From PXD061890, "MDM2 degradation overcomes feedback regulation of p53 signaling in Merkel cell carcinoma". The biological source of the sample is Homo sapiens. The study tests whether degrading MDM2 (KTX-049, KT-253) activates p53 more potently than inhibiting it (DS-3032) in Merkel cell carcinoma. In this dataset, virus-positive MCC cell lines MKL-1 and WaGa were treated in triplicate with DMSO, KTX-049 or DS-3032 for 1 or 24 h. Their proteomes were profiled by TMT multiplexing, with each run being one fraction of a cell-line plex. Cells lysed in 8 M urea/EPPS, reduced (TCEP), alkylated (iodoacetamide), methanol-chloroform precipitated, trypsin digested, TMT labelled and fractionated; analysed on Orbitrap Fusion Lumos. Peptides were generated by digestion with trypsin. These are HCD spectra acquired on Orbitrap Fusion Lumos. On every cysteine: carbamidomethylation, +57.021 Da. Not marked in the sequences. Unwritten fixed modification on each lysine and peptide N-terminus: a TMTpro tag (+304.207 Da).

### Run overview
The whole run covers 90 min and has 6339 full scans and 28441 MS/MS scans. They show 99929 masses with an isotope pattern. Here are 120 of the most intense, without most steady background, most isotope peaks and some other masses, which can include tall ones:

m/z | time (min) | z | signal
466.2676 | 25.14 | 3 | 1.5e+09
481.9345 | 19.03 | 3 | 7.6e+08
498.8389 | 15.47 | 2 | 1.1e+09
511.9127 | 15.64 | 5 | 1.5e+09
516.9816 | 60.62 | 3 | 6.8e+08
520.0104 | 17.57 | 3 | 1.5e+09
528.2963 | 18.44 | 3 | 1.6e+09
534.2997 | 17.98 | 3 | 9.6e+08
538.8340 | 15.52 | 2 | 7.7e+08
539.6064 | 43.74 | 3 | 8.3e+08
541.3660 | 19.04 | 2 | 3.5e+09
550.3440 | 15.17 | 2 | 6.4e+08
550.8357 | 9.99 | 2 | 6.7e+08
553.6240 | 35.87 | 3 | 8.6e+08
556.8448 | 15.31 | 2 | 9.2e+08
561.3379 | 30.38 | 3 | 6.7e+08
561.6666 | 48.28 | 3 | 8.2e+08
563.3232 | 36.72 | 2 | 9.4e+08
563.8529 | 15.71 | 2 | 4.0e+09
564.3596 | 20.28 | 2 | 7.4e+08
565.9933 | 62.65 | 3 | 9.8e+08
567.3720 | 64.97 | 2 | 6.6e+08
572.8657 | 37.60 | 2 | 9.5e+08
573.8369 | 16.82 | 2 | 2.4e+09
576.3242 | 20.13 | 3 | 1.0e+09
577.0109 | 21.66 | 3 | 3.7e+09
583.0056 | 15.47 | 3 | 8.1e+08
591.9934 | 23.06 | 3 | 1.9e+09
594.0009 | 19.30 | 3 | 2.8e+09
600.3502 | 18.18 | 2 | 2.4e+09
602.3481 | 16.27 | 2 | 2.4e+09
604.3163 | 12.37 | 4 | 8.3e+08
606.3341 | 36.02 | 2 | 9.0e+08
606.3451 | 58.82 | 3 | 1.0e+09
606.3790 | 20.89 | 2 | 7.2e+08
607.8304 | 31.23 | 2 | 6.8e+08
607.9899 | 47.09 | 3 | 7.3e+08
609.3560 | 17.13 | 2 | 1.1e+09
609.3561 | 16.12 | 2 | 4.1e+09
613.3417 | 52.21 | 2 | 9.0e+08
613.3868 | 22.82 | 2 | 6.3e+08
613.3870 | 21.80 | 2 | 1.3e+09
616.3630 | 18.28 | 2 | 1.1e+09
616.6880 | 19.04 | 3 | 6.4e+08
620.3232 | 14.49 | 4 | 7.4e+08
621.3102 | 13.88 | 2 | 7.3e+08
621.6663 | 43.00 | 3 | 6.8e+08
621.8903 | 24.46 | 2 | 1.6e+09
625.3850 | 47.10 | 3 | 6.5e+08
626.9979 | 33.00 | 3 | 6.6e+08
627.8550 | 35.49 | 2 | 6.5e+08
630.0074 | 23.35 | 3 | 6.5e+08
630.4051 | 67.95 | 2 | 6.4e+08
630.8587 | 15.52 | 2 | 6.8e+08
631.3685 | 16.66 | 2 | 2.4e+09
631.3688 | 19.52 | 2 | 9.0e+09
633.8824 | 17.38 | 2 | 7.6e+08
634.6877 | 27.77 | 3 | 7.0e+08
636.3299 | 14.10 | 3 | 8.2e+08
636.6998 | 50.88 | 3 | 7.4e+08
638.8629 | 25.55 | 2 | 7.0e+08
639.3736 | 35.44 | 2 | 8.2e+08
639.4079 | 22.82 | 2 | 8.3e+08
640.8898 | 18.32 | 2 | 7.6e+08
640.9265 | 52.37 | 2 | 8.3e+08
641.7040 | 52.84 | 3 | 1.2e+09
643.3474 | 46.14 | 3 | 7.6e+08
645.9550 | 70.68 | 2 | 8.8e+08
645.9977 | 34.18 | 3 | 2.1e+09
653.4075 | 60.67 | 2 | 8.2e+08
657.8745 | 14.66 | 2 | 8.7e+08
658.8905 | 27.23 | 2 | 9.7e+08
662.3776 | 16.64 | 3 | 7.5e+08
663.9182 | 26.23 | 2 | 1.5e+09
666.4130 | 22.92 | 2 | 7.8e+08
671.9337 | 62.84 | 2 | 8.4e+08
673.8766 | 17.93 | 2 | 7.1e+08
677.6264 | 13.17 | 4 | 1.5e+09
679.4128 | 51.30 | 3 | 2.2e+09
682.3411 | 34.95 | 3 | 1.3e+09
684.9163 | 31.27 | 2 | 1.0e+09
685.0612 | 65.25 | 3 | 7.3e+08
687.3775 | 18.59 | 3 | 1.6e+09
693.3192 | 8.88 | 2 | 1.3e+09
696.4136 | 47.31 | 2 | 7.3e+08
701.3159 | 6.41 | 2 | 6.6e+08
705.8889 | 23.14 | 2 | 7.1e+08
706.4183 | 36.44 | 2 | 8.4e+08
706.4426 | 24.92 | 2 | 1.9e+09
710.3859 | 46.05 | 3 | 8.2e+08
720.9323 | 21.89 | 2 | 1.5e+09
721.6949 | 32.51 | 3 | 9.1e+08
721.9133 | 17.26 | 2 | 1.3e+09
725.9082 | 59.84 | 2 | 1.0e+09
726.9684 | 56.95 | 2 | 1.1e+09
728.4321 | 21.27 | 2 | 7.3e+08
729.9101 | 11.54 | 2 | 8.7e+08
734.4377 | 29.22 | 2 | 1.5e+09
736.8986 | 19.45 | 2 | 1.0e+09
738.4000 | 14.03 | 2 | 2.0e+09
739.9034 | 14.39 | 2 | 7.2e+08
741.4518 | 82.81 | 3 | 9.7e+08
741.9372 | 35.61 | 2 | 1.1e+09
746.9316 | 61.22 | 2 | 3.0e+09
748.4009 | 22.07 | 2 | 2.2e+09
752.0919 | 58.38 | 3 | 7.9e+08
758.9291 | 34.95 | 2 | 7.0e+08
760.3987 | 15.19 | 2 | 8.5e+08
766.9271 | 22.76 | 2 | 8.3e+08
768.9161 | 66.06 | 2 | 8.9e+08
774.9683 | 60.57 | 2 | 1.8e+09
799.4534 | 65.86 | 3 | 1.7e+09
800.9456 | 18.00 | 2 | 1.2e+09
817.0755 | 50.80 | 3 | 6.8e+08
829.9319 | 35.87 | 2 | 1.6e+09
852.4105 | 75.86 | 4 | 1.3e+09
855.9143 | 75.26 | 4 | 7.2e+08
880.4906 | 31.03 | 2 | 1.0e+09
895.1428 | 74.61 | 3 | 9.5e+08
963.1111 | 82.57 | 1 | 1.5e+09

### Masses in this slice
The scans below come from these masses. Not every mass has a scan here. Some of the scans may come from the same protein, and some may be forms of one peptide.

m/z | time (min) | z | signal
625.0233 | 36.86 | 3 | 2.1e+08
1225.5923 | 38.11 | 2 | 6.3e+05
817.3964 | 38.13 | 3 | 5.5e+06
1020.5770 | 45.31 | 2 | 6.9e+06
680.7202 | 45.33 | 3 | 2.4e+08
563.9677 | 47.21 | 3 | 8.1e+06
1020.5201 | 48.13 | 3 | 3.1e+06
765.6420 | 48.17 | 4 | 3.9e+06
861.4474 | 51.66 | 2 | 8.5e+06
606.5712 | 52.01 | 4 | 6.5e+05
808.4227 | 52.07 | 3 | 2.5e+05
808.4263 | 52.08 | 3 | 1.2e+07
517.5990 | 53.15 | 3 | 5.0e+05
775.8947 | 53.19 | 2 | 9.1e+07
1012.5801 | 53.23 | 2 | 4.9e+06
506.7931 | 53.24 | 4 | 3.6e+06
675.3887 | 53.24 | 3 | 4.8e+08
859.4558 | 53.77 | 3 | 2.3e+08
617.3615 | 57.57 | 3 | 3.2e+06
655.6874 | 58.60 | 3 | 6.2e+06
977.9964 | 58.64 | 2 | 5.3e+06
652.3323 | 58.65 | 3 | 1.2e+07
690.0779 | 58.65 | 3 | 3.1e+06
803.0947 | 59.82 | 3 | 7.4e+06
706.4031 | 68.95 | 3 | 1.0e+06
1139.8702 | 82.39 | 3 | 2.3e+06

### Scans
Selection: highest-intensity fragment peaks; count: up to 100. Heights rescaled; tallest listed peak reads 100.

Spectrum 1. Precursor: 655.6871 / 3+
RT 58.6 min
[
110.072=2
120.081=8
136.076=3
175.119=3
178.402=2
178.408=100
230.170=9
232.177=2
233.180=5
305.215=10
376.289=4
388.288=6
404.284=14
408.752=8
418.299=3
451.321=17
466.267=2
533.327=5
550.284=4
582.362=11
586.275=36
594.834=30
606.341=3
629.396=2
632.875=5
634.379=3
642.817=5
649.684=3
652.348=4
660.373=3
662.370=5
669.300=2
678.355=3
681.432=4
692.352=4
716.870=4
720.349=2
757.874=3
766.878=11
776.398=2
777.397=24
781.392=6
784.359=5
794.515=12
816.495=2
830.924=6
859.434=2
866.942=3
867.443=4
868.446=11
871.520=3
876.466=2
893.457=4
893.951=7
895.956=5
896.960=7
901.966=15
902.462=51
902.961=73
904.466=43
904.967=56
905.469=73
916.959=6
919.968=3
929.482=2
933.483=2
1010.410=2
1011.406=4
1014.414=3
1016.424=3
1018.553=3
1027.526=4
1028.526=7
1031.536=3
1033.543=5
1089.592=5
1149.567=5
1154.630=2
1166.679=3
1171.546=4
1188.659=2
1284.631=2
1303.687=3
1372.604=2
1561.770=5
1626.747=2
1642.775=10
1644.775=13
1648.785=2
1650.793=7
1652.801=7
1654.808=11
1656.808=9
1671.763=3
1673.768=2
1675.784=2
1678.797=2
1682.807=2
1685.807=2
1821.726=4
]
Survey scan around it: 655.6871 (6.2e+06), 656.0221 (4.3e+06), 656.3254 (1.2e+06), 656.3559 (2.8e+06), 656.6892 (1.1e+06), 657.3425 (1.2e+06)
Top candidate: VEEDVASDLVMK with a sodium ion in place of a proton (+21.982 Da) (unlocalised) (good)
Fragment ions: 305.215 [intact tag]; 376.289 [a(1)]; 404.284 [b(1)]; 451.321 [y(1)]; 466.267 [y(5)++]; 533.327 [b(2)]; 582.362 [y(2)]; 594.834 [y(8)++]; 634.379 [a(3)]; 649.684 [p-H2O+++]; 652.348 [y(9)++]; 662.370 [b(3)]; 681.432 [y(3)]; 716.870 [y(10)++]; 777.397 [b(4)]; 781.392 [y(11)++]; 794.515 [y(4)]; 876.466 [b(5)]; 1018.553 [y(6)]; 1089.592 [y(7)]; 1171.546 [b(8)]; 1188.659 [y(8)]; 1284.631 [b(9)]; 1303.687 [y(9)]; 1561.770 [y(11)]

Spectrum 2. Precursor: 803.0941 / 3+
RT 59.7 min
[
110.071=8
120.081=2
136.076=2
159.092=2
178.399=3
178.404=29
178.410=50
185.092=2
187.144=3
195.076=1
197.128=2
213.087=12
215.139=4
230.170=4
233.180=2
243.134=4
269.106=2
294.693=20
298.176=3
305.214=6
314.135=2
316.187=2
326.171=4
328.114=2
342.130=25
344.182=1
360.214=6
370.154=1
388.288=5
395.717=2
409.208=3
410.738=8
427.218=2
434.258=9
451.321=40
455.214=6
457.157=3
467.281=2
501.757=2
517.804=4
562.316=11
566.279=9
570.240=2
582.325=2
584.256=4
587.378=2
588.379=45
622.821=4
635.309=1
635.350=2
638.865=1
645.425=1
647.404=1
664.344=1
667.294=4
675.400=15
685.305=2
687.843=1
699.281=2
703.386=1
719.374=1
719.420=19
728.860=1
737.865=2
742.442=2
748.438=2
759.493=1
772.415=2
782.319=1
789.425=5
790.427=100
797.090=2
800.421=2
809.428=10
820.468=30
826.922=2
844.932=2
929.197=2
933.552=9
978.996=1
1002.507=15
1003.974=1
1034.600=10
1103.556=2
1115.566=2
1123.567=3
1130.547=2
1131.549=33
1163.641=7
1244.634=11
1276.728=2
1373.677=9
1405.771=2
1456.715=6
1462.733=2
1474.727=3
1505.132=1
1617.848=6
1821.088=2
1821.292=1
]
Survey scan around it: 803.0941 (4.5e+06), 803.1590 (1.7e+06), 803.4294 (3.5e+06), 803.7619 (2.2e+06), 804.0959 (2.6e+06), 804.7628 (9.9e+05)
Top candidate: EQLDPDELETITMHK (firm)
Fragment ions: 110.071 [H immonium]; 185.092 [int. DP-CO]; 187.144 [int. TI-CO]; 197.128 [int. TI-H2O]; 213.087 [int. DP]; 215.139 [int. TI]; 243.134 [int. EL]; 269.106 [int. MH]; 294.693 [y(2)++]; 298.176 [int. TIT-H2O]; 305.214 [intact tag]; 316.187 [int. TIT]; 326.171 [int. LDP]; 328.114 [int. DPD]; 342.130 [int. PDE]; 344.182 [int. LET]; 360.214 [y(3)++]; 370.154 [int. TMH]; 410.738 [y(4)++]; 434.258 [b(1)]; 451.321 [y(1)]; 455.214 [int. PDEL]; 457.157 [int. DPDE]; 467.281 [y(5)++]; 517.804 [y(6)++]; 562.316 [b(2)]; 582.325 [y(7)++]; 584.256 [int. PDELE]; 588.379 [y(2)]; 638.865 [y(8)++]; 647.404 [a(3)]; 675.400 [b(3)]; 685.305 [int. PDELET]; 703.386 [y(9)++]; 719.420 [y(3)]; 772.415 [b(4)-H2O]; 790.427 [b(4)]; 797.090 [p-H2O+++]; 800.421 [y(11)-H2O++]; 809.428 [y(11)++]; 820.468 [y(4)]; 933.552 [y(5)]; 1002.507 [b(6)]; 1034.600 [y(6)]; 1103.556 [a(7)]; 1131.549 [b(7)]; 1163.641 [y(7)]; 1244.634 [b(8)]; 1276.728 [y(8)]; 1373.677 [b(9)]; 1405.771 [y(9)]; 1456.715 [b(10)-H2O]; 1474.727 [b(10)]; 1617.848 [y(11)]

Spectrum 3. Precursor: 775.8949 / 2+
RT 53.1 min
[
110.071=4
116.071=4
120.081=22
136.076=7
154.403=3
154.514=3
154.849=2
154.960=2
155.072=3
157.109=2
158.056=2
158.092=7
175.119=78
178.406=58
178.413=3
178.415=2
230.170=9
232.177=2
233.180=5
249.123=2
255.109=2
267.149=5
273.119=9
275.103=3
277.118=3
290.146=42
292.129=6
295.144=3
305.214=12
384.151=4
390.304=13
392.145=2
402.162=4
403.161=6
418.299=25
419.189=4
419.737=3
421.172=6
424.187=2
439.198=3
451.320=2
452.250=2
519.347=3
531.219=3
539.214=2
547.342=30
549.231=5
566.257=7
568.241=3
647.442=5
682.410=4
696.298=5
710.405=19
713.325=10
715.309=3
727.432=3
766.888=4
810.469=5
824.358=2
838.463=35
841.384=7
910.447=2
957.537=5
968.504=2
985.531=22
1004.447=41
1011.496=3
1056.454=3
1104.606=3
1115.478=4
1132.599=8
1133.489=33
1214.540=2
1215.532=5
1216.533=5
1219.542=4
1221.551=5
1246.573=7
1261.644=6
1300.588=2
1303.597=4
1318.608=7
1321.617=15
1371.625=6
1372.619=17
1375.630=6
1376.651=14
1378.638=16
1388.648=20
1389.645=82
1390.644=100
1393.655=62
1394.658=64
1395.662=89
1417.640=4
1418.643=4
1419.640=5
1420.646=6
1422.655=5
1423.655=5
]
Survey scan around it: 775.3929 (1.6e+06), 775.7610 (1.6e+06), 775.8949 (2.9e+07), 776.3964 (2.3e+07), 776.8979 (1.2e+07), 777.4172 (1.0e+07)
Top candidate: IEYQFFEDR (firm)
Fragment ions: 120.081 [F immonium]; 136.076 [Y immonium]; 157.109 [y(1)-H2O]; 158.092 [y(1)-NH3]; 175.119 [y(1)]; 273.119 [y(2)-NH3]; 290.146 [y(2)]; 305.214 [intact tag]; 390.304 [a(1)]; 392.145 [int. FED]; 402.162 [y(3)-NH3]; 403.161 [int. EYQ-H2O]; 418.299 [b(1)]; 419.189 [y(3)]; 421.172 [int. EYQ]; 424.187 [int. FFE]; 439.198 [int. YQF]; 519.347 [a(2)]; 539.214 [int. FFED]; 547.342 [b(2)]; 549.231 [y(4)-NH3]; 566.257 [y(4)]; 568.241 [int. EYQF]; 682.410 [a(3)]; 696.298 [y(5)-NH3]; 710.405 [b(3)]; 713.325 [y(5)]; 766.888 [p-H2O++]; 810.469 [a(4)]; 824.358 [y(6)-NH3]; 838.463 [b(4)]; 841.384 [y(6)]; 957.537 [a(5)]; 968.504 [b(5)-NH3]; 985.531 [b(5)]; 1004.447 [y(7)]; 1104.606 [a(6)]; 1115.478 [y(8)-H2O]; 1132.599 [b(6)]; 1133.489 [y(8)]; 1261.644 [b(7)]

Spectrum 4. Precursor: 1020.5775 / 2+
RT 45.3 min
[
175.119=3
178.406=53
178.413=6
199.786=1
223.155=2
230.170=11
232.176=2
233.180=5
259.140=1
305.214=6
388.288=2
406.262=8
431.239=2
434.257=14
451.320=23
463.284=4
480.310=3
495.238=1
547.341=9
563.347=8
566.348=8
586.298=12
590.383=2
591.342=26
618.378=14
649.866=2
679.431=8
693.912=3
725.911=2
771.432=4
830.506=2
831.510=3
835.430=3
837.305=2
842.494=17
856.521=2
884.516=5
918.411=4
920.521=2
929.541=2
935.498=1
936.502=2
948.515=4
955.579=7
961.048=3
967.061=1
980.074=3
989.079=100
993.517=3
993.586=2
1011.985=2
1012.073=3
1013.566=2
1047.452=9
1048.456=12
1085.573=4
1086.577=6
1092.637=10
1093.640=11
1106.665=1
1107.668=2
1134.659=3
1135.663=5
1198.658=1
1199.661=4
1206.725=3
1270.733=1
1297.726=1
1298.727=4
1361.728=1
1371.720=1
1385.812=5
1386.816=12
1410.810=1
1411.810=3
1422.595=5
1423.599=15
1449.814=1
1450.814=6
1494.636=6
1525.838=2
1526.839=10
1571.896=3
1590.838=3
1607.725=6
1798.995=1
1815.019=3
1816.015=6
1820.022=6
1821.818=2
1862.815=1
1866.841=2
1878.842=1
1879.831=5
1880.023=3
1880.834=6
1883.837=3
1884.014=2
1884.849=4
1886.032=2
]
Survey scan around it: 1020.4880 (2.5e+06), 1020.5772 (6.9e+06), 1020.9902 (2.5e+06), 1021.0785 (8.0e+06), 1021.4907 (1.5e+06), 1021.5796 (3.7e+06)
Top candidate: TGQPM[+15.9949]IHIYLDK (firm)
Fragment ions: 305.214 [intact tag]; 406.262 [b(1)]; 451.320 [y(1)]; 463.284 [b(2)]; 495.238 [int. PM[+15.9949]IH]; 563.347 [a(3)]; 566.348 [y(2)]; 591.342 [b(3)]; 679.431 [y(3)]; 771.432 [b(5)-CH4SO]; 835.430 [b(5)]; 842.494 [y(4)]; 884.516 [b(6)-CH4SO]; 920.521 [a(6)]; 948.515 [b(6)]; 955.579 [y(5)]; 1085.573 [b(7)]; 1092.637 [y(6)]; 1093.640 [y(6) isotope]; 1134.659 [b(8)-CH4SO]; 1198.658 [b(8)]; 1297.726 [b(9)-CH4SO]; 1361.728 [b(9)]; 1385.812 [y(9)-CH4SO]; 1410.810 [b(10)-CH4SO]; 1449.814 [y(9)]; 1525.838 [b(11)-CH4SO]

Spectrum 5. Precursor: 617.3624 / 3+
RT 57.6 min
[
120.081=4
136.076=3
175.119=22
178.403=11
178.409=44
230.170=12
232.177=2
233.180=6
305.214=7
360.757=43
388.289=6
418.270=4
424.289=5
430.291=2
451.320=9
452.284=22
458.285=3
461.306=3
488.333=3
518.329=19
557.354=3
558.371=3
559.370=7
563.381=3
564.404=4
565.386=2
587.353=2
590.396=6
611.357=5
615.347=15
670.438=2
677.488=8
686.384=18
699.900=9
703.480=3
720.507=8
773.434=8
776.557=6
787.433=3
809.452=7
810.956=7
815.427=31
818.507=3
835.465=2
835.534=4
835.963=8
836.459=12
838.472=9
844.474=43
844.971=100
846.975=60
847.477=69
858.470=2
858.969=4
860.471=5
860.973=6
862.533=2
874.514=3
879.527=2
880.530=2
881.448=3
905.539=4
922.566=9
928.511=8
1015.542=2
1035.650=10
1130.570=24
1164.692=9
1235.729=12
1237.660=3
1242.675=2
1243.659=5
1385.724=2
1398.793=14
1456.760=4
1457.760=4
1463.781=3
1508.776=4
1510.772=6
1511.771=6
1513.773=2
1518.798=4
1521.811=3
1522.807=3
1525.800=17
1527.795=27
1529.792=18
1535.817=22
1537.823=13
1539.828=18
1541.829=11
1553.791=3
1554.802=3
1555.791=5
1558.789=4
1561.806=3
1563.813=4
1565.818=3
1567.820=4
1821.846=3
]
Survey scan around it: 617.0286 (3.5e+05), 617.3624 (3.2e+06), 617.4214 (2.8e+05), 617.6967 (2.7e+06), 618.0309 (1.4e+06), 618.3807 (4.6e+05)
Top candidate: FYAELSDLKR (firm)
Fragment ions: 120.081 [F immonium]; 136.076 [Y immonium]; 175.119 [y(1)]; 305.214 [intact tag]; 360.757 [y(3)++]; 418.270 [y(4)++]; 424.289 [a(1)]; 452.284 [b(1)]; 518.329 [y(6)++]; 587.353 [a(2)]; 590.396 [y(2)-NH3]; 611.357 [p-H2O+++]; 615.347 [b(2)]; 686.384 [b(3)]; 699.900 [y(9)++]; 703.480 [y(3)-NH3]; 720.507 [y(3)]; 787.433 [a(4)]; 815.427 [b(4)]; 818.507 [y(4)-NH3]; 835.534 [y(4)]; 905.539 [y(5)-NH3]; 922.566 [y(5)]; 928.511 [b(5)]; 1015.542 [b(6)]; 1035.650 [y(6)]; 1130.570 [b(7)]; 1164.692 [y(7)]; 1235.729 [y(8)]; 1243.659 [b(8)]; 1398.793 [y(9)]

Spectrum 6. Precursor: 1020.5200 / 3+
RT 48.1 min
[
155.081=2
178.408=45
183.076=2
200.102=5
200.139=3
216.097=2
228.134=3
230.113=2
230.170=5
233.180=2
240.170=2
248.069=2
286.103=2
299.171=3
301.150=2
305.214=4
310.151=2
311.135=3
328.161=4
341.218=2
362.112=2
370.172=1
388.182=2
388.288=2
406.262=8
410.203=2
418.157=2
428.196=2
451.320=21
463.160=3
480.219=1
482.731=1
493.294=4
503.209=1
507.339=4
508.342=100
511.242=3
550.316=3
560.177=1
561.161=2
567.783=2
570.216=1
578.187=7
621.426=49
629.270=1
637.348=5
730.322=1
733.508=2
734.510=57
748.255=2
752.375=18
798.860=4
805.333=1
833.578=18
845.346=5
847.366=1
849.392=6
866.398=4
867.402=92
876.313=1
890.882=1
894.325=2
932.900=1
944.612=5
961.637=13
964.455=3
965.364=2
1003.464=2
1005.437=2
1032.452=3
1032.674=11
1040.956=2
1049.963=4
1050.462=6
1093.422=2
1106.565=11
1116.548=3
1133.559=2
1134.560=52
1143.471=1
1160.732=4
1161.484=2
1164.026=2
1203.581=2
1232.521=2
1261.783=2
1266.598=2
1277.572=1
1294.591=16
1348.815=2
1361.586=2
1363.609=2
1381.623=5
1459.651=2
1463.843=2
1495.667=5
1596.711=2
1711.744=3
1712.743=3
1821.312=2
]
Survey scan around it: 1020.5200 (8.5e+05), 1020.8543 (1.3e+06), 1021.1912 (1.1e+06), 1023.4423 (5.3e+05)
Top candidate: TSGSDDPGICSNTDSTQAQVLLGK (firm)
Fragment ions: 155.081 [int. PG]; 200.102 [int. QA]; 200.139 [int. QV-CO]; 216.097 [int. NT]; 228.134 [int. QV]; 230.113 [int. TQ]; 248.069 [int. CS]; 299.171 [int. AQV]; 301.150 [int. TQA]; 305.214 [intact tag]; 328.161 [int. QAQ]; 341.218 [int. QVL]; 362.112 [int. CSN]; 388.182 [int. STQA]; 406.262 [b(1)]; 418.157 [int. SNTD]; 428.196 [int. PGIC]; 451.320 [y(1)]; 463.160 [int. CSNT]; 493.294 [b(2)]; 508.342 [y(2)]; 550.316 [b(3)]; 621.426 [y(3)]; 629.270 [int. PGICSN]; 637.348 [b(4)]; 734.510 [y(4)]; 752.375 [b(5)]; 833.578 [y(5)]; 849.392 [b(6)-H2O]; 867.402 [b(6)]; 944.612 [y(6)-NH3]; 961.637 [y(6)]; 964.455 [b(7)]; 1003.464 [b(8)-H2O]; 1032.674 [y(7)]; 1106.565 [a(9)]; 1116.548 [b(9)-H2O]; 1134.560 [b(9)]; 1160.732 [y(8)]; 1261.783 [y(9)]; 1266.598 [a(10)]; 1294.591 [b(10)]; 1348.815 [y(10)]; 1363.609 [b(11)-H2O]; 1381.623 [b(11)]; 1463.843 [y(11)]; 1495.667 [b(12)]; 1596.711 [b(13)]; 1711.744 [b(14)]; 1712.743 [b(14) isotope]

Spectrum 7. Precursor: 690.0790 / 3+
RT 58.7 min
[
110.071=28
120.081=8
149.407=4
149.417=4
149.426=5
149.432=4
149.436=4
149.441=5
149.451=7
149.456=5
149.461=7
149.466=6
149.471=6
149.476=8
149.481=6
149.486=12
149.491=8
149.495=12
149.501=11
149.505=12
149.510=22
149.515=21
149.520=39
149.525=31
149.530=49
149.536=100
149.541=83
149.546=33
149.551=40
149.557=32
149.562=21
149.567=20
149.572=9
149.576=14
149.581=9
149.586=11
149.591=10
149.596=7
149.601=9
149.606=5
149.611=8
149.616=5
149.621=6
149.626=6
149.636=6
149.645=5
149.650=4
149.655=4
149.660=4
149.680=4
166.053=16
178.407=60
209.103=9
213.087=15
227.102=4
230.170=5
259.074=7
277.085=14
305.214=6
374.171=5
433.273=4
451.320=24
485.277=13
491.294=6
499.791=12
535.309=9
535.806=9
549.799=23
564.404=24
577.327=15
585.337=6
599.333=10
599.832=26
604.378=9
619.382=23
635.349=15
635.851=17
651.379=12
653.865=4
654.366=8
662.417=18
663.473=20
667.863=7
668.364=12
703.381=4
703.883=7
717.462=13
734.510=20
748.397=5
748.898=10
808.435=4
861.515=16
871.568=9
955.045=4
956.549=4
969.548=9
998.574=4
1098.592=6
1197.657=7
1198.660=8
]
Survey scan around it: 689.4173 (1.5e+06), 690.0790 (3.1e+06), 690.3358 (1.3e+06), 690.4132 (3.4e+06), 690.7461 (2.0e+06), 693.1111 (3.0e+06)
Top candidate: WLLHDEVHAVLK (firm)
Fragment ions: 110.071 [H immonium]; 305.214 [intact tag]; 451.320 [y(1)]; 485.277 [b(5)++]; 491.294 [b(1)]; 549.799 [b(6)++]; 564.404 [y(2)]; 599.333 [b(7)++]; 604.378 [b(2)]; 663.473 [y(3)]; 667.863 [b(8)++]; 703.381 [b(9)++]; 703.883 [b(9)++ isotope]; 717.462 [b(3)]; 734.510 [y(4)]; 871.568 [y(5)]; 969.548 [b(5)]; 1098.592 [b(6)]; 1197.657 [b(7)]; 1198.660 [b(7) isotope]

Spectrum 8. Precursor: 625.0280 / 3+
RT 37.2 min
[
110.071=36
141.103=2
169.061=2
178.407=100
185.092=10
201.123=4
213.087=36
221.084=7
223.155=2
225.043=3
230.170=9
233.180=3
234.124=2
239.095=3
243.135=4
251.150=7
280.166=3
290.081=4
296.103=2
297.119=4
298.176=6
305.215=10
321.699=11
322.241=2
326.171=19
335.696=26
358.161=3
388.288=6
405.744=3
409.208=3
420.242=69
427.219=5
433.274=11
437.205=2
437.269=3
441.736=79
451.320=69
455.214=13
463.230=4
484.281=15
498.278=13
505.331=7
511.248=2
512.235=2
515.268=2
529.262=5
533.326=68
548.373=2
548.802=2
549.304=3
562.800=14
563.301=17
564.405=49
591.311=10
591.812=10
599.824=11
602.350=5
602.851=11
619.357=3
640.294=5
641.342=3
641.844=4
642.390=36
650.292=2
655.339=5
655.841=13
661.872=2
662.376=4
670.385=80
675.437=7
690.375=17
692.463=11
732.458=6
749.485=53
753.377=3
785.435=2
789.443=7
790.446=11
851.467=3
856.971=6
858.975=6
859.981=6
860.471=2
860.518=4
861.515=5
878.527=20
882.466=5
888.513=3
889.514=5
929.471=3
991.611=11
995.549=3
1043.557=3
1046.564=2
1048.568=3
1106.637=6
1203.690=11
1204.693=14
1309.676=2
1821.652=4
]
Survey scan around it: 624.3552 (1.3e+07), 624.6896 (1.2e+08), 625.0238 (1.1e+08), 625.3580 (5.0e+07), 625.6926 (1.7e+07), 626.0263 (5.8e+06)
Top candidate: DLHPDLEGQLK (firm)
Fragment ions: 110.071 [H immonium]; 185.092 [int. PD-CO]; 213.087 [int. PD]; 223.155 [int. LH-CO]; 243.135 [int. LE]; 251.150 [int. LH]; 305.215 [intact tag]; 326.171 [int. PDL]; 335.696 [b(3)++]; 358.161 [int. DLE]; 420.242 [b(1)]; 441.736 [b(5)++]; 451.320 [y(1)]; 455.214 [int. PDLE]; 463.230 [int. LHPD]; 498.278 [b(6)++]; 505.331 [a(2)]; 512.235 [int. PDLEG]; 533.326 [b(2)]; 562.800 [b(7)++]; 563.301 [b(7)++ isotope]; 564.405 [y(2)]; 591.311 [b(8)++]; 591.812 [b(8)++ isotope]; 602.350 [y(8)++]; 619.357 [p-NH3+++]; 640.294 [int. PDLEGQ]; 642.390 [a(3)]; 655.339 [b(9)++]; 661.872 [y(9)-H2O++]; 670.385 [b(3)]; 675.437 [y(3)-NH3]; 692.463 [y(3)]; 732.458 [y(4)-NH3]; 749.485 [y(4)]; 860.518 [y(5)-H2O]; 878.527 [y(5)]; 882.466 [b(5)]; 991.611 [y(6)]; 995.549 [b(6)]; 1106.637 [y(7)]; 1203.690 [y(8)]; 1204.693 [y(8) isotope]; 1309.676 [b(9)]

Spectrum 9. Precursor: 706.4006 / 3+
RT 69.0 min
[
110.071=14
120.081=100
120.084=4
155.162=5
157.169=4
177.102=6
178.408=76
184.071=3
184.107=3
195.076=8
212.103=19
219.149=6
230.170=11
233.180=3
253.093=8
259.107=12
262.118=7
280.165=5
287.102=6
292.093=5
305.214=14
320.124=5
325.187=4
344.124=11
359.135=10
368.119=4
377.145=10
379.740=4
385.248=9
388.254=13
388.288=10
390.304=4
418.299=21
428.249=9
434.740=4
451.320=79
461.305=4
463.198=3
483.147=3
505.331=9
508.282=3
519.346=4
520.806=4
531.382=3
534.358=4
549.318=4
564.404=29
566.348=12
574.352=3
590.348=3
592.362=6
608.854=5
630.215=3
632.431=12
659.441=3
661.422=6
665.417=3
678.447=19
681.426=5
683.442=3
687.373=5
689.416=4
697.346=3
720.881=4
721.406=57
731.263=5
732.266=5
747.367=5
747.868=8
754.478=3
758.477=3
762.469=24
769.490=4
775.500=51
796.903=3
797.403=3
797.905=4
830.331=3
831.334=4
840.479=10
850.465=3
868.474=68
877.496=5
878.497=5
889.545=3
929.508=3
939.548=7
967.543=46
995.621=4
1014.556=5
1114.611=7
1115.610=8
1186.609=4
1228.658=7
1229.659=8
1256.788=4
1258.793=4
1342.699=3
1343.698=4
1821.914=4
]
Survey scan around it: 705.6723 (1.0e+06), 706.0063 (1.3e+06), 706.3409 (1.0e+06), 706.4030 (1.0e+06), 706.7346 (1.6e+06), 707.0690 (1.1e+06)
Top candidate: LSSEFVFNNPNIK (firm)
Fragment ions: 120.081 [F immonium]; 184.107 [int. NP-CO]; 212.103 [int. NP]; 262.118 [int. FN]; 305.214 [intact tag]; 325.187 [int. PNI]; 379.740 [y(4)-NH3++]; 388.254 [y(4)++]; 390.304 [a(1)]; 418.299 [b(1)]; 451.320 [y(1)]; 505.331 [b(2)]; 564.404 [y(2)]; 574.352 [b(3)-H2O]; 592.362 [b(3)]; 661.422 [y(3)-NH3]; 678.447 [y(3)]; 721.406 [b(4)]; 758.477 [y(4)-NH3]; 775.500 [y(4)]; 840.479 [a(5)]; 868.474 [b(5)]; 889.545 [y(5)]; 939.548 [a(6)]; 967.543 [b(6)]; 1114.611 [b(7)]; 1115.610 [b(7) isotope]; 1228.658 [b(8)]; 1229.659 [b(8) isotope]; 1342.699 [b(9)]; 1343.698 [b(9) isotope]

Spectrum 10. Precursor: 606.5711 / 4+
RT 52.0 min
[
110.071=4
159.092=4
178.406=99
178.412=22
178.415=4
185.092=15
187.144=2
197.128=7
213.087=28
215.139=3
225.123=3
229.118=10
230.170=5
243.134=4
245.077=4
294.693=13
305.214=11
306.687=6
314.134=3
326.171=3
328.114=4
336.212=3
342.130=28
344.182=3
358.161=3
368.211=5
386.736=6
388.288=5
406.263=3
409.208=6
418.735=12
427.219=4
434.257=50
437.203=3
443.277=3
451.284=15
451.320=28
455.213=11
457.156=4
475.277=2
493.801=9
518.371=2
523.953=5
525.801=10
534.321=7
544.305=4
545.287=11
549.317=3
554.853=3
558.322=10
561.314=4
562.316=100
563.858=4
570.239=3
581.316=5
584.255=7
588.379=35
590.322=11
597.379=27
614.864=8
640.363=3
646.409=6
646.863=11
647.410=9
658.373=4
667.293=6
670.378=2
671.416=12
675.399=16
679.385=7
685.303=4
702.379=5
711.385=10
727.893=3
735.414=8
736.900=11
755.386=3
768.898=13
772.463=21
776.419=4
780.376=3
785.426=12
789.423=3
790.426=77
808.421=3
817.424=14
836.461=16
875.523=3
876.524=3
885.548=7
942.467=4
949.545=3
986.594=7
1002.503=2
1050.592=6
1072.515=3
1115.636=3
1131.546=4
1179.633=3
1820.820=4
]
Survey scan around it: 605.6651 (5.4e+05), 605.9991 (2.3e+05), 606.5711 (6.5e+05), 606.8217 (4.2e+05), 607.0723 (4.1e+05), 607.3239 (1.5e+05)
Against scan 2, the neutral mass is about 15.99 Da heavier. Shared peaks include that scan's b(2), b(3), b(4), b(6), b(7), y(1), y(2) and y(2)++. Moved by the same mass, divided by the ion's charge: scan 2's y(3) to 735.414, y(3)++ to 368.211, y(4) to 836.461, y(4)++ to 418.735, y(5) to 949.545.
Top candidate: EQLDPDELETITM[+15.9949]HK (firm)
Fragment ions: 110.071 [H immonium]; 185.092 [int. DP-CO]; 187.144 [int. TI-CO]; 197.128 [int. TI-H2O]; 213.087 [int. DP]; 215.139 [int. TI]; 225.123 [int. EL-H2O]; 229.118 [int. LD]; 243.134 [int. EL]; 245.077 [int. DE]; 294.693 [y(2)++]; 305.214 [intact tag]; 326.171 [int. LDP]; 328.114 [int. DPD]; 336.212 [y(3)-CH4SO++]; 342.130 [int. PDE]; 344.182 [int. LET]; 358.161 [int. DEL]; 368.211 [y(3)++]; 386.736 [y(4)-CH4SO++]; 406.263 [a(1)]; 418.735 [y(4)++]; 434.257 [b(1)]; 443.277 [y(5)-CH4SO++]; 451.320 [y(1)]; 455.213 [int. PDEL]; 457.156 [int. DPDE]; 475.277 [y(5)++]; 493.801 [y(6)-CH4SO++]; 525.801 [y(6)++]; 534.321 [a(2)]; 544.305 [b(2)-H2O]; 545.287 [y(11)+++]; 558.322 [y(7)-CH4SO++]; 562.316 [b(2)]; 581.316 [y(7)-H2O++]; 584.255 [int. PDELE]; 588.379 [y(2)]; 590.322 [y(7)++]; 614.864 [y(8)-CH4SO++]; 646.863 [y(8)++]; 647.410 [a(3)]; 658.373 [b(3)-NH3]; 671.416 [y(3)-CH4SO]; 675.399 [b(3)]; 679.385 [y(9)-CH4SO++]; 685.303 [int. PDELET]; 702.379 [y(9)-H2O++]; 711.385 [y(9)++]; 735.414 [y(3)]; 736.900 [y(10)-CH4SO++]; 768.898 [y(10)++]; 772.463 [y(4)-CH4SO]; 785.426 [y(11)-CH4SO++]; 790.426 [b(4)]; 808.421 [y(11)-H2O++]; 817.424 [y(11)++]; 836.461 [y(4)]; 885.548 [y(5)-CH4SO]; 949.545 [y(5)]; 986.594 [y(6)-CH4SO]; 1002.503 [b(6)]; 1050.592 [y(6)]; 1115.636 [y(7)-CH4SO]; 1131.546 [b(7)]; 1179.633 [y(7)]

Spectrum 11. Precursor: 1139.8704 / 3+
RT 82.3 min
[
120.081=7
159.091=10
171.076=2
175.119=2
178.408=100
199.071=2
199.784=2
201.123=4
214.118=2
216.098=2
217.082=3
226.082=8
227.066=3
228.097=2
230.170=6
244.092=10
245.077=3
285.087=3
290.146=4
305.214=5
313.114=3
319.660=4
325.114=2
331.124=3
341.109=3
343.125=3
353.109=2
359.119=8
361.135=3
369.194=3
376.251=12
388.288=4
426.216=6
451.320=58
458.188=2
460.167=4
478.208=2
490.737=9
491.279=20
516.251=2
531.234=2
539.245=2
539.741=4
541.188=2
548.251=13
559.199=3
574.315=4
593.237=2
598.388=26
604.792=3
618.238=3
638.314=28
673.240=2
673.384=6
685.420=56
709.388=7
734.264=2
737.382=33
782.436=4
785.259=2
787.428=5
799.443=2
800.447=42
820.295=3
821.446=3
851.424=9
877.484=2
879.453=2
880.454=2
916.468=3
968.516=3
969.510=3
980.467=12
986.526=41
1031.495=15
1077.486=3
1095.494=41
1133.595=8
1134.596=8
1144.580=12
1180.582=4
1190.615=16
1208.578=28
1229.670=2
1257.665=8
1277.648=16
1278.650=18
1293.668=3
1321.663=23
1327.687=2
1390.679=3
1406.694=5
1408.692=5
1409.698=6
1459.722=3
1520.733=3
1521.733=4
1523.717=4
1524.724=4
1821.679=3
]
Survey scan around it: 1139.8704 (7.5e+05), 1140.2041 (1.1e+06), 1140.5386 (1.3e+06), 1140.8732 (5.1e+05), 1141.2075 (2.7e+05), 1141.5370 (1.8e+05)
Top candidate: ADM[+15.9949]VNEDLLSDGTSENESGFWDSFK (firm)
Fragment ions: 120.081 [F immonium]; 159.091 [W immonium]; 199.071 [int. SE-H2O]; 201.123 [int. LS]; 214.118 [int. VN]; 216.098 [int. NE-CO]; 217.082 [int. SE]; 226.082 [int. NE-H2O]; 227.066 [int. ED-H2O]; 244.092 [int. NE]; 245.077 [int. ED]; 305.214 [intact tag]; 313.114 [int. SEN-H2O]; 331.124 [int. SEN]; 341.109 [int. NED-H2O]; 359.119 [int. NED]; 361.135 [int. SDGT]; 376.251 [b(1)]; 451.320 [y(1)]; 458.188 [int. VNED]; 460.167 [int. SENE]; 478.208 [int. SGFW]; 491.279 [b(2)]; 574.315 [b(3)-CH4SO]; 598.388 [y(2)]; 638.314 [b(3)]; 673.384 [b(4)-CH4SO]; 685.420 [y(3)]; 709.388 [a(4)]; 737.382 [b(4)]; 782.436 [y(4)-H2O]; 787.428 [b(5)-CH4SO]; 800.447 [y(4)]; 851.424 [b(5)]; 916.468 [b(6)-CH4SO]; 968.516 [y(5)-H2O]; 980.467 [b(6)]; 986.526 [y(5)]; 1031.495 [b(7)-CH4SO]; 1077.486 [b(7)-H2O]; 1095.494 [b(7)]; 1133.595 [y(6)]; 1134.596 [y(6) isotope]; 1144.580 [b(8)-CH4SO]; 1180.582 [a(8)]; 1190.615 [y(7)]; 1208.578 [b(8)]; 1257.665 [b(9)-CH4SO]; 1277.648 [y(8)]; 1278.650 [y(8) isotope]; 1293.668 [a(9)]; 1321.663 [b(9)]; 1390.679 [b(10)-H2O]; 1406.694 [y(9)]; 1408.692 [b(10)]; 1409.698 [b(10) isotope]; 1459.722 [b(11)-CH4SO]; 1520.733 [y(10)]; 1521.733 [y(10) isotope]; 1523.717 [b(11)]; 1524.724 [b(11) isotope]

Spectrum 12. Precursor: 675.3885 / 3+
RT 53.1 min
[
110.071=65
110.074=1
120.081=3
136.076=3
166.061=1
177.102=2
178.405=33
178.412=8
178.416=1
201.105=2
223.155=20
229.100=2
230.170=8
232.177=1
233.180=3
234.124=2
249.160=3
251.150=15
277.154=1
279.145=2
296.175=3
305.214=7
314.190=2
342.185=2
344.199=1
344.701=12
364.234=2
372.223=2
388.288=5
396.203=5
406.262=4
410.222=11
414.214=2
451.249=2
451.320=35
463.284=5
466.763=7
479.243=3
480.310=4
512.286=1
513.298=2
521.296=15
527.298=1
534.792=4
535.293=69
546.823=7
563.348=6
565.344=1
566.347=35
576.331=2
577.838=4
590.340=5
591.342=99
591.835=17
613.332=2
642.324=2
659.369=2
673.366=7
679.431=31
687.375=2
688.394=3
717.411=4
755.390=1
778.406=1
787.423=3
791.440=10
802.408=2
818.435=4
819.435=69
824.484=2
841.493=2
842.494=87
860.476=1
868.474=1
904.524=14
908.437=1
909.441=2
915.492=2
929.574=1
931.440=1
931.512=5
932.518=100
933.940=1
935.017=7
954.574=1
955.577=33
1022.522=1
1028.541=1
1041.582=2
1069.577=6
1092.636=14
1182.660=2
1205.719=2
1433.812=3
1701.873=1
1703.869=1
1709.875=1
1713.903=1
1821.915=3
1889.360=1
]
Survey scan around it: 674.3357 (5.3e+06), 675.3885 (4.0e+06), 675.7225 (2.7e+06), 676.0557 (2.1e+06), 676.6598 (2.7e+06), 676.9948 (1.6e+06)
Relative to scan 4, the neutral mass is about 16.00 Da lighter. The peaks in common include scan 4's b(2), b(3), y(1), y(2), y(3), y(4), y(5) and y(6). Shifted by that mass: scan 4's b(5) to 819.435, b(6) to 932.518, b(7) to 1069.577, b(8) to 1182.660, y(9) to 1433.812.
Top candidate: TGQPMIHIYLDK (firm)
Fragment ions: 110.071 [H immonium]; 136.076 [Y immonium]; 201.105 [int. PM-CO]; 223.155 [int. IH-CO]; 229.100 [int. PM]; 249.160 [int. IY-CO]; 251.150 [int. IH]; 277.154 [int. IY]; 305.214 [intact tag]; 342.185 [int. PMI]; 364.234 [int. IHI]; 406.262 [b(1)]; 414.214 [int. HIY]; 451.320 [y(1)]; 463.284 [b(2)]; 479.243 [int. PMIH]; 521.296 [y(10)+++]; 527.298 [int. IHIY]; 535.293 [b(7)++]; 546.823 [y(6)++]; 563.348 [a(3)]; 566.347 [y(2)]; 591.342 [b(3)]; 591.835 [b(8)++]; 673.366 [b(9)++]; 679.431 [y(3)]; 688.394 [b(4)]; 717.411 [y(9)++]; 755.390 [int. PMIHIY]; 787.423 [b(11)++]; 791.440 [a(5)]; 802.408 [b(5)-NH3]; 819.435 [b(5)]; 824.484 [y(4)-H2O]; 842.494 [y(4)]; 904.524 [a(6)]; 915.492 [b(6)-NH3]; 932.518 [b(6)]; 955.577 [y(5)]; 1041.582 [a(7)]; 1069.577 [b(7)]; 1092.636 [y(6)]; 1182.660 [b(8)]; 1205.719 [y(7)]; 1433.812 [y(9)]

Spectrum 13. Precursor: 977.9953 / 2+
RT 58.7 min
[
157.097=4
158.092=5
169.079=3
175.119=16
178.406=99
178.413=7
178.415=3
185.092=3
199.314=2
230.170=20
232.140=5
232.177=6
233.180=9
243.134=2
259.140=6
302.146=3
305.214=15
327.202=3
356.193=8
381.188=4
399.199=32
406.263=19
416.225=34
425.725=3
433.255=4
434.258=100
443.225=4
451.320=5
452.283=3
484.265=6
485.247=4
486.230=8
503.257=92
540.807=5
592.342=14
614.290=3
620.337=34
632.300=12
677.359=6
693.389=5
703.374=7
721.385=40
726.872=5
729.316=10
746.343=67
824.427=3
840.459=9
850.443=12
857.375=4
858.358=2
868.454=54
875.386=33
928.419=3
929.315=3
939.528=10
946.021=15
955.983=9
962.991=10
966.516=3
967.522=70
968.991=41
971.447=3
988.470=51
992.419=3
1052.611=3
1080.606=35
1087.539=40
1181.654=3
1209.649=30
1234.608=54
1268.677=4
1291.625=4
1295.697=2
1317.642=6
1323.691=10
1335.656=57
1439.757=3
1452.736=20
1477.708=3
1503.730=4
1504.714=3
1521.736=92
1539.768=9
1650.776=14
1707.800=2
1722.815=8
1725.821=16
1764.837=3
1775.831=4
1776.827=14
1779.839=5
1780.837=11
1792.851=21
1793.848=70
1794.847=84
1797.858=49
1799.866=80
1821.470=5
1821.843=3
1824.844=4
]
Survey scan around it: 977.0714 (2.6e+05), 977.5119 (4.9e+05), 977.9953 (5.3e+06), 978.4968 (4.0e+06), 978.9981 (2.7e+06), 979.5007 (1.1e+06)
Top candidate: EWTFVIENESPSGR (firm)
Fragment ions: 157.097 [int. SP-CO]; 158.092 [y(1)-NH3]; 175.119 [y(1)]; 185.092 [int. SP]; 232.140 [y(2)]; 243.134 [int. IE]; 302.146 [y(3)-NH3]; 305.214 [intact tag]; 399.199 [y(4)-NH3]; 406.263 [a(1)]; 416.225 [y(4)]; 434.258 [b(1)]; 485.247 [y(5)-H2O]; 486.230 [y(5)-NH3]; 503.257 [y(5)]; 592.342 [a(2)]; 614.290 [y(6)-H2O]; 620.337 [b(2)]; 632.300 [y(6)]; 693.389 [a(3)]; 703.374 [b(3)-H2O]; 721.385 [b(3)]; 729.316 [y(7)-NH3]; 746.343 [y(7)]; 840.459 [a(4)]; 850.443 [b(4)-H2O]; 857.375 [y(8)-H2O]; 858.358 [y(8)-NH3]; 868.454 [b(4)]; 875.386 [y(8)]; 939.528 [a(5)]; 967.522 [b(5)]; 968.991 [p-H2O++]; 971.447 [y(9)-NH3]; 988.470 [y(9)]; 1052.611 [a(6)]; 1080.606 [b(6)]; 1087.539 [y(10)]; 1181.654 [a(7)]; 1209.649 [b(7)]; 1234.608 [y(11)]; 1295.697 [a(8)]; 1317.642 [y(12)-H2O]; 1323.691 [b(8)]; 1335.656 [y(12)]; 1452.736 [b(9)]; 1503.730 [y(13)-H2O]; 1504.714 [y(13)-NH3]; 1521.736 [y(13)]; 1539.768 [b(10)]

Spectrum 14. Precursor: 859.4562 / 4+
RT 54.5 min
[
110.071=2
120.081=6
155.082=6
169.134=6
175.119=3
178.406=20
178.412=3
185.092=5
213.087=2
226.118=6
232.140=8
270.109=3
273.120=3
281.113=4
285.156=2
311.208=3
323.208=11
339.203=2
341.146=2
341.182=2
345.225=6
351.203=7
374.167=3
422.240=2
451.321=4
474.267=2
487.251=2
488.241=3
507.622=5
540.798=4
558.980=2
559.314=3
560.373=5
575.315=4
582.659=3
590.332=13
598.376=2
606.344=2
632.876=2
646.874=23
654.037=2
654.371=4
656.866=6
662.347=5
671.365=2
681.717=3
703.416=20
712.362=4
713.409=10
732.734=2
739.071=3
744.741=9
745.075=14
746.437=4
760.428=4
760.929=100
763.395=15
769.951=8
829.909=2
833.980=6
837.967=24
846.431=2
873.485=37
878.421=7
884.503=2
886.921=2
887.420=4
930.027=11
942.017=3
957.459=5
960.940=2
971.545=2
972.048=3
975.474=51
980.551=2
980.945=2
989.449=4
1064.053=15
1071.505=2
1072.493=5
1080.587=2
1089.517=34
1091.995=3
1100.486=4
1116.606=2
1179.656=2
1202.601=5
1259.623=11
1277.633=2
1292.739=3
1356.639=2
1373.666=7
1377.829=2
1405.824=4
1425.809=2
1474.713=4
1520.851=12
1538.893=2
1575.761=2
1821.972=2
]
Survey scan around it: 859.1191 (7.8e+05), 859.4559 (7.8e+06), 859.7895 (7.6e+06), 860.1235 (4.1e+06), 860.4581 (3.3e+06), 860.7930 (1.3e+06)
Top candidate: unassigned
A peptide near this m/z would explain some peaks: HRPGAQEVLIDPGALTTNGINPDTSTEIGR (4+), giving 175.119 [y(1)]; 232.140 [y(2)]; 345.225 [y(3)]; 474.267 [y(4)]; 575.315 [y(5)]; 598.376 [b(2)]; 662.347 [y(6)]; 763.395 [y(7)]; 878.421 [y(8)]; 975.474 [y(9)]; 1080.587 [b(7)]; 1089.517 [y(10)]; 1179.656 [b(8)]; 1202.601 [y(11)]; 1259.623 [y(12)]; 1292.739 [b(9)]; 1373.666 [y(13)]; 1405.824 [b(10)]; 1474.713 [y(14)]; 1520.851 [b(11)]; 1575.761 [y(15)]

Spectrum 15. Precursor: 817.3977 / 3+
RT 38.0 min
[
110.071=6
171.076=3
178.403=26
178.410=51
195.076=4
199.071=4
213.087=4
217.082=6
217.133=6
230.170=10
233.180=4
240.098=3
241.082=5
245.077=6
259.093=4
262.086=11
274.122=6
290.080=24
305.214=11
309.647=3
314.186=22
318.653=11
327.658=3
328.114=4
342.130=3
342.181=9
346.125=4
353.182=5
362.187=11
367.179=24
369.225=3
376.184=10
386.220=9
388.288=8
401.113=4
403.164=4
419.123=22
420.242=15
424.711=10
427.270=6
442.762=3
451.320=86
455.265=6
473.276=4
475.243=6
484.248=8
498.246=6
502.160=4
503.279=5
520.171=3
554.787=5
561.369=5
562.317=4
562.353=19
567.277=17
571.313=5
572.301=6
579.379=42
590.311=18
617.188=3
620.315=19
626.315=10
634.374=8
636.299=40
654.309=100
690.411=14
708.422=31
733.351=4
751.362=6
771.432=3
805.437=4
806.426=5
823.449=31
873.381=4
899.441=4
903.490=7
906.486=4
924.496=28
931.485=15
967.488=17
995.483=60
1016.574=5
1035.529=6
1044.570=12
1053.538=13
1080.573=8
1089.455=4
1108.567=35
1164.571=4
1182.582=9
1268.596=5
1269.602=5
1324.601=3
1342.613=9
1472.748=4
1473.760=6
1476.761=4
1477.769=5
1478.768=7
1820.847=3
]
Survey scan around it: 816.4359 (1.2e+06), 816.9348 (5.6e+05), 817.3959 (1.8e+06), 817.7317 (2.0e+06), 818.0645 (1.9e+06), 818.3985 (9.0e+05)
Top candidate: DM[+15.9949]SPPFICEETDEQK (firm)
Fragment ions: 199.071 [int. TD-H2O]; 217.082 [int. TD]; 241.082 [int. EE-H2O]; 245.077 [int. DE]; 259.093 [int. EE]; 262.086 [int. CE-CO]; 274.122 [int. IC]; 290.080 [int. CE]; 305.214 [intact tag]; 328.114 [int. ETD-H2O]; 342.181 [int. PPF]; 346.125 [int. ETD]; 401.113 [int. CEE-H2O]; 403.164 [int. ICE]; 419.123 [int. CEE]; 420.242 [b(1)]; 451.320 [y(1)]; 455.265 [int. PPFI]; 503.279 [b(2)-CH4SO]; 520.171 [int. CEET]; 561.369 [y(2)-H2O]; 562.353 [y(2)-NH3]; 567.277 [b(2)]; 579.379 [y(2)]; 590.311 [b(3)-CH4SO]; 626.315 [a(3)]; 636.299 [b(3)-H2O]; 654.309 [b(3)]; 690.411 [y(3)-H2O]; 708.422 [y(3)]; 733.351 [b(4)-H2O]; 751.362 [b(4)]; 805.437 [y(4)-H2O]; 806.426 [y(4)-NH3]; 823.449 [y(4)]; 906.486 [y(5)-H2O]; 924.496 [y(5)]; 931.485 [b(6)-CH4SO]; 967.488 [a(6)]; 995.483 [b(6)]; 1035.529 [y(6)-H2O]; 1044.570 [b(7)-CH4SO]; 1053.538 [y(6)]; 1080.573 [a(7)]; 1108.567 [b(7)]; 1164.571 [y(7)-H2O]; 1182.582 [y(7)]; 1268.596 [b(8)]; 1269.602 [b(8) isotope]; 1324.601 [y(8)-H2O]; 1342.613 [y(8)]

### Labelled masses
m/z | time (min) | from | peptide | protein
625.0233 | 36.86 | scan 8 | DLHPDLEGQLK | UGGT1
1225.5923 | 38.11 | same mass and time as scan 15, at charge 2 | DM[+15.9949]SPPFICEETDEQK | EHBP1
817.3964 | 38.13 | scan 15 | DM[+15.9949]SPPFICEETDEQK | EHBP1
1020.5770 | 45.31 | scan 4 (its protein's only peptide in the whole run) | TGQPM[+15.9949]IHIYLDK | EWSR1 (rests on one peptide)
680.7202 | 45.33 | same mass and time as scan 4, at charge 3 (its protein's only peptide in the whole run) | TGQPM[+15.9949]IHIYLDK | EWSR1 (rests on one peptide)
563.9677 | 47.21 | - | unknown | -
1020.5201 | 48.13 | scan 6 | TSGSDDPGICSNTDSTQAQVLLGK | EHBP1
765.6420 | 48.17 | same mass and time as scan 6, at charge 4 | TSGSDDPGICSNTDSTQAQVLLGK | EHBP1
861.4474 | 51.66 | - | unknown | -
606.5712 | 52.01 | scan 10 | EQLDPDELETITM[+15.9949]HK | UGGT1
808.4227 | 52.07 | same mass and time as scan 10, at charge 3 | EQLDPDELETITM[+15.9949]HK | UGGT1
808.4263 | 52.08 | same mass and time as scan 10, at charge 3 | EQLDPDELETITM[+15.9949]HK | UGGT1
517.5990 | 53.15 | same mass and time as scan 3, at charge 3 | IEYQFFEDR | UGGT1
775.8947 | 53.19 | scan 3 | IEYQFFEDR | UGGT1
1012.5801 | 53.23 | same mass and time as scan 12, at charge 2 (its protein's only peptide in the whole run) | TGQPMIHIYLDK | EWSR1 (rests on one peptide)
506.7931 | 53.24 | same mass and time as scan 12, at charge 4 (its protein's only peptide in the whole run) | TGQPMIHIYLDK | EWSR1 (rests on one peptide)
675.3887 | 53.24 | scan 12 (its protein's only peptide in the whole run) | TGQPMIHIYLDK | EWSR1 (rests on one peptide)
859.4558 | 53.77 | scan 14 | unknown | -
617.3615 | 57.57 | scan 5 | FYAELSDLKR | EHBP1
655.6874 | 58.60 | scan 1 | VEEDVASDLVMK + a sodium ion in place of a proton (+21.982 Da) (site open) | UGGT1
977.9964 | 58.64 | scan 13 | EWTFVIENESPSGR | EHBP1
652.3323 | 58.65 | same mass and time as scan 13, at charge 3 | EWTFVIENESPSGR | EHBP1
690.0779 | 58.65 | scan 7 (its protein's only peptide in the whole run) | WLLHDEVHAVLK | ROGDI (rests on one peptide)
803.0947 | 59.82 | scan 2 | EQLDPDELETITMHK | UGGT1
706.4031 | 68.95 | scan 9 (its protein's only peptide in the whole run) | LSSEFVFNNPNIK | ISCA1 (rests on one peptide)
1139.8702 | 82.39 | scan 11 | ADM[+15.9949]VNEDLLSDGTSENESGFWDSFK | UGGT1

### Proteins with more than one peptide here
- Scans 1, 2, 3, 8, 10 and 11: 5 peptides of UDP-glucose:glycoprotein glucosyltransferase 1 (UGGT1, Q9NYU2). These scans cover residues 292-302, 644-658, 938-949, 964-972 and 1213-1237 of its 1555 residues.
- Scans 5, 6, 13 and 15: 4 peptides of EH domain-binding protein 1 (EHBP1, Q8NDI1). These scans cover residues 97-110, 584-593, 663-686 and 708-722 of its 1231 residues.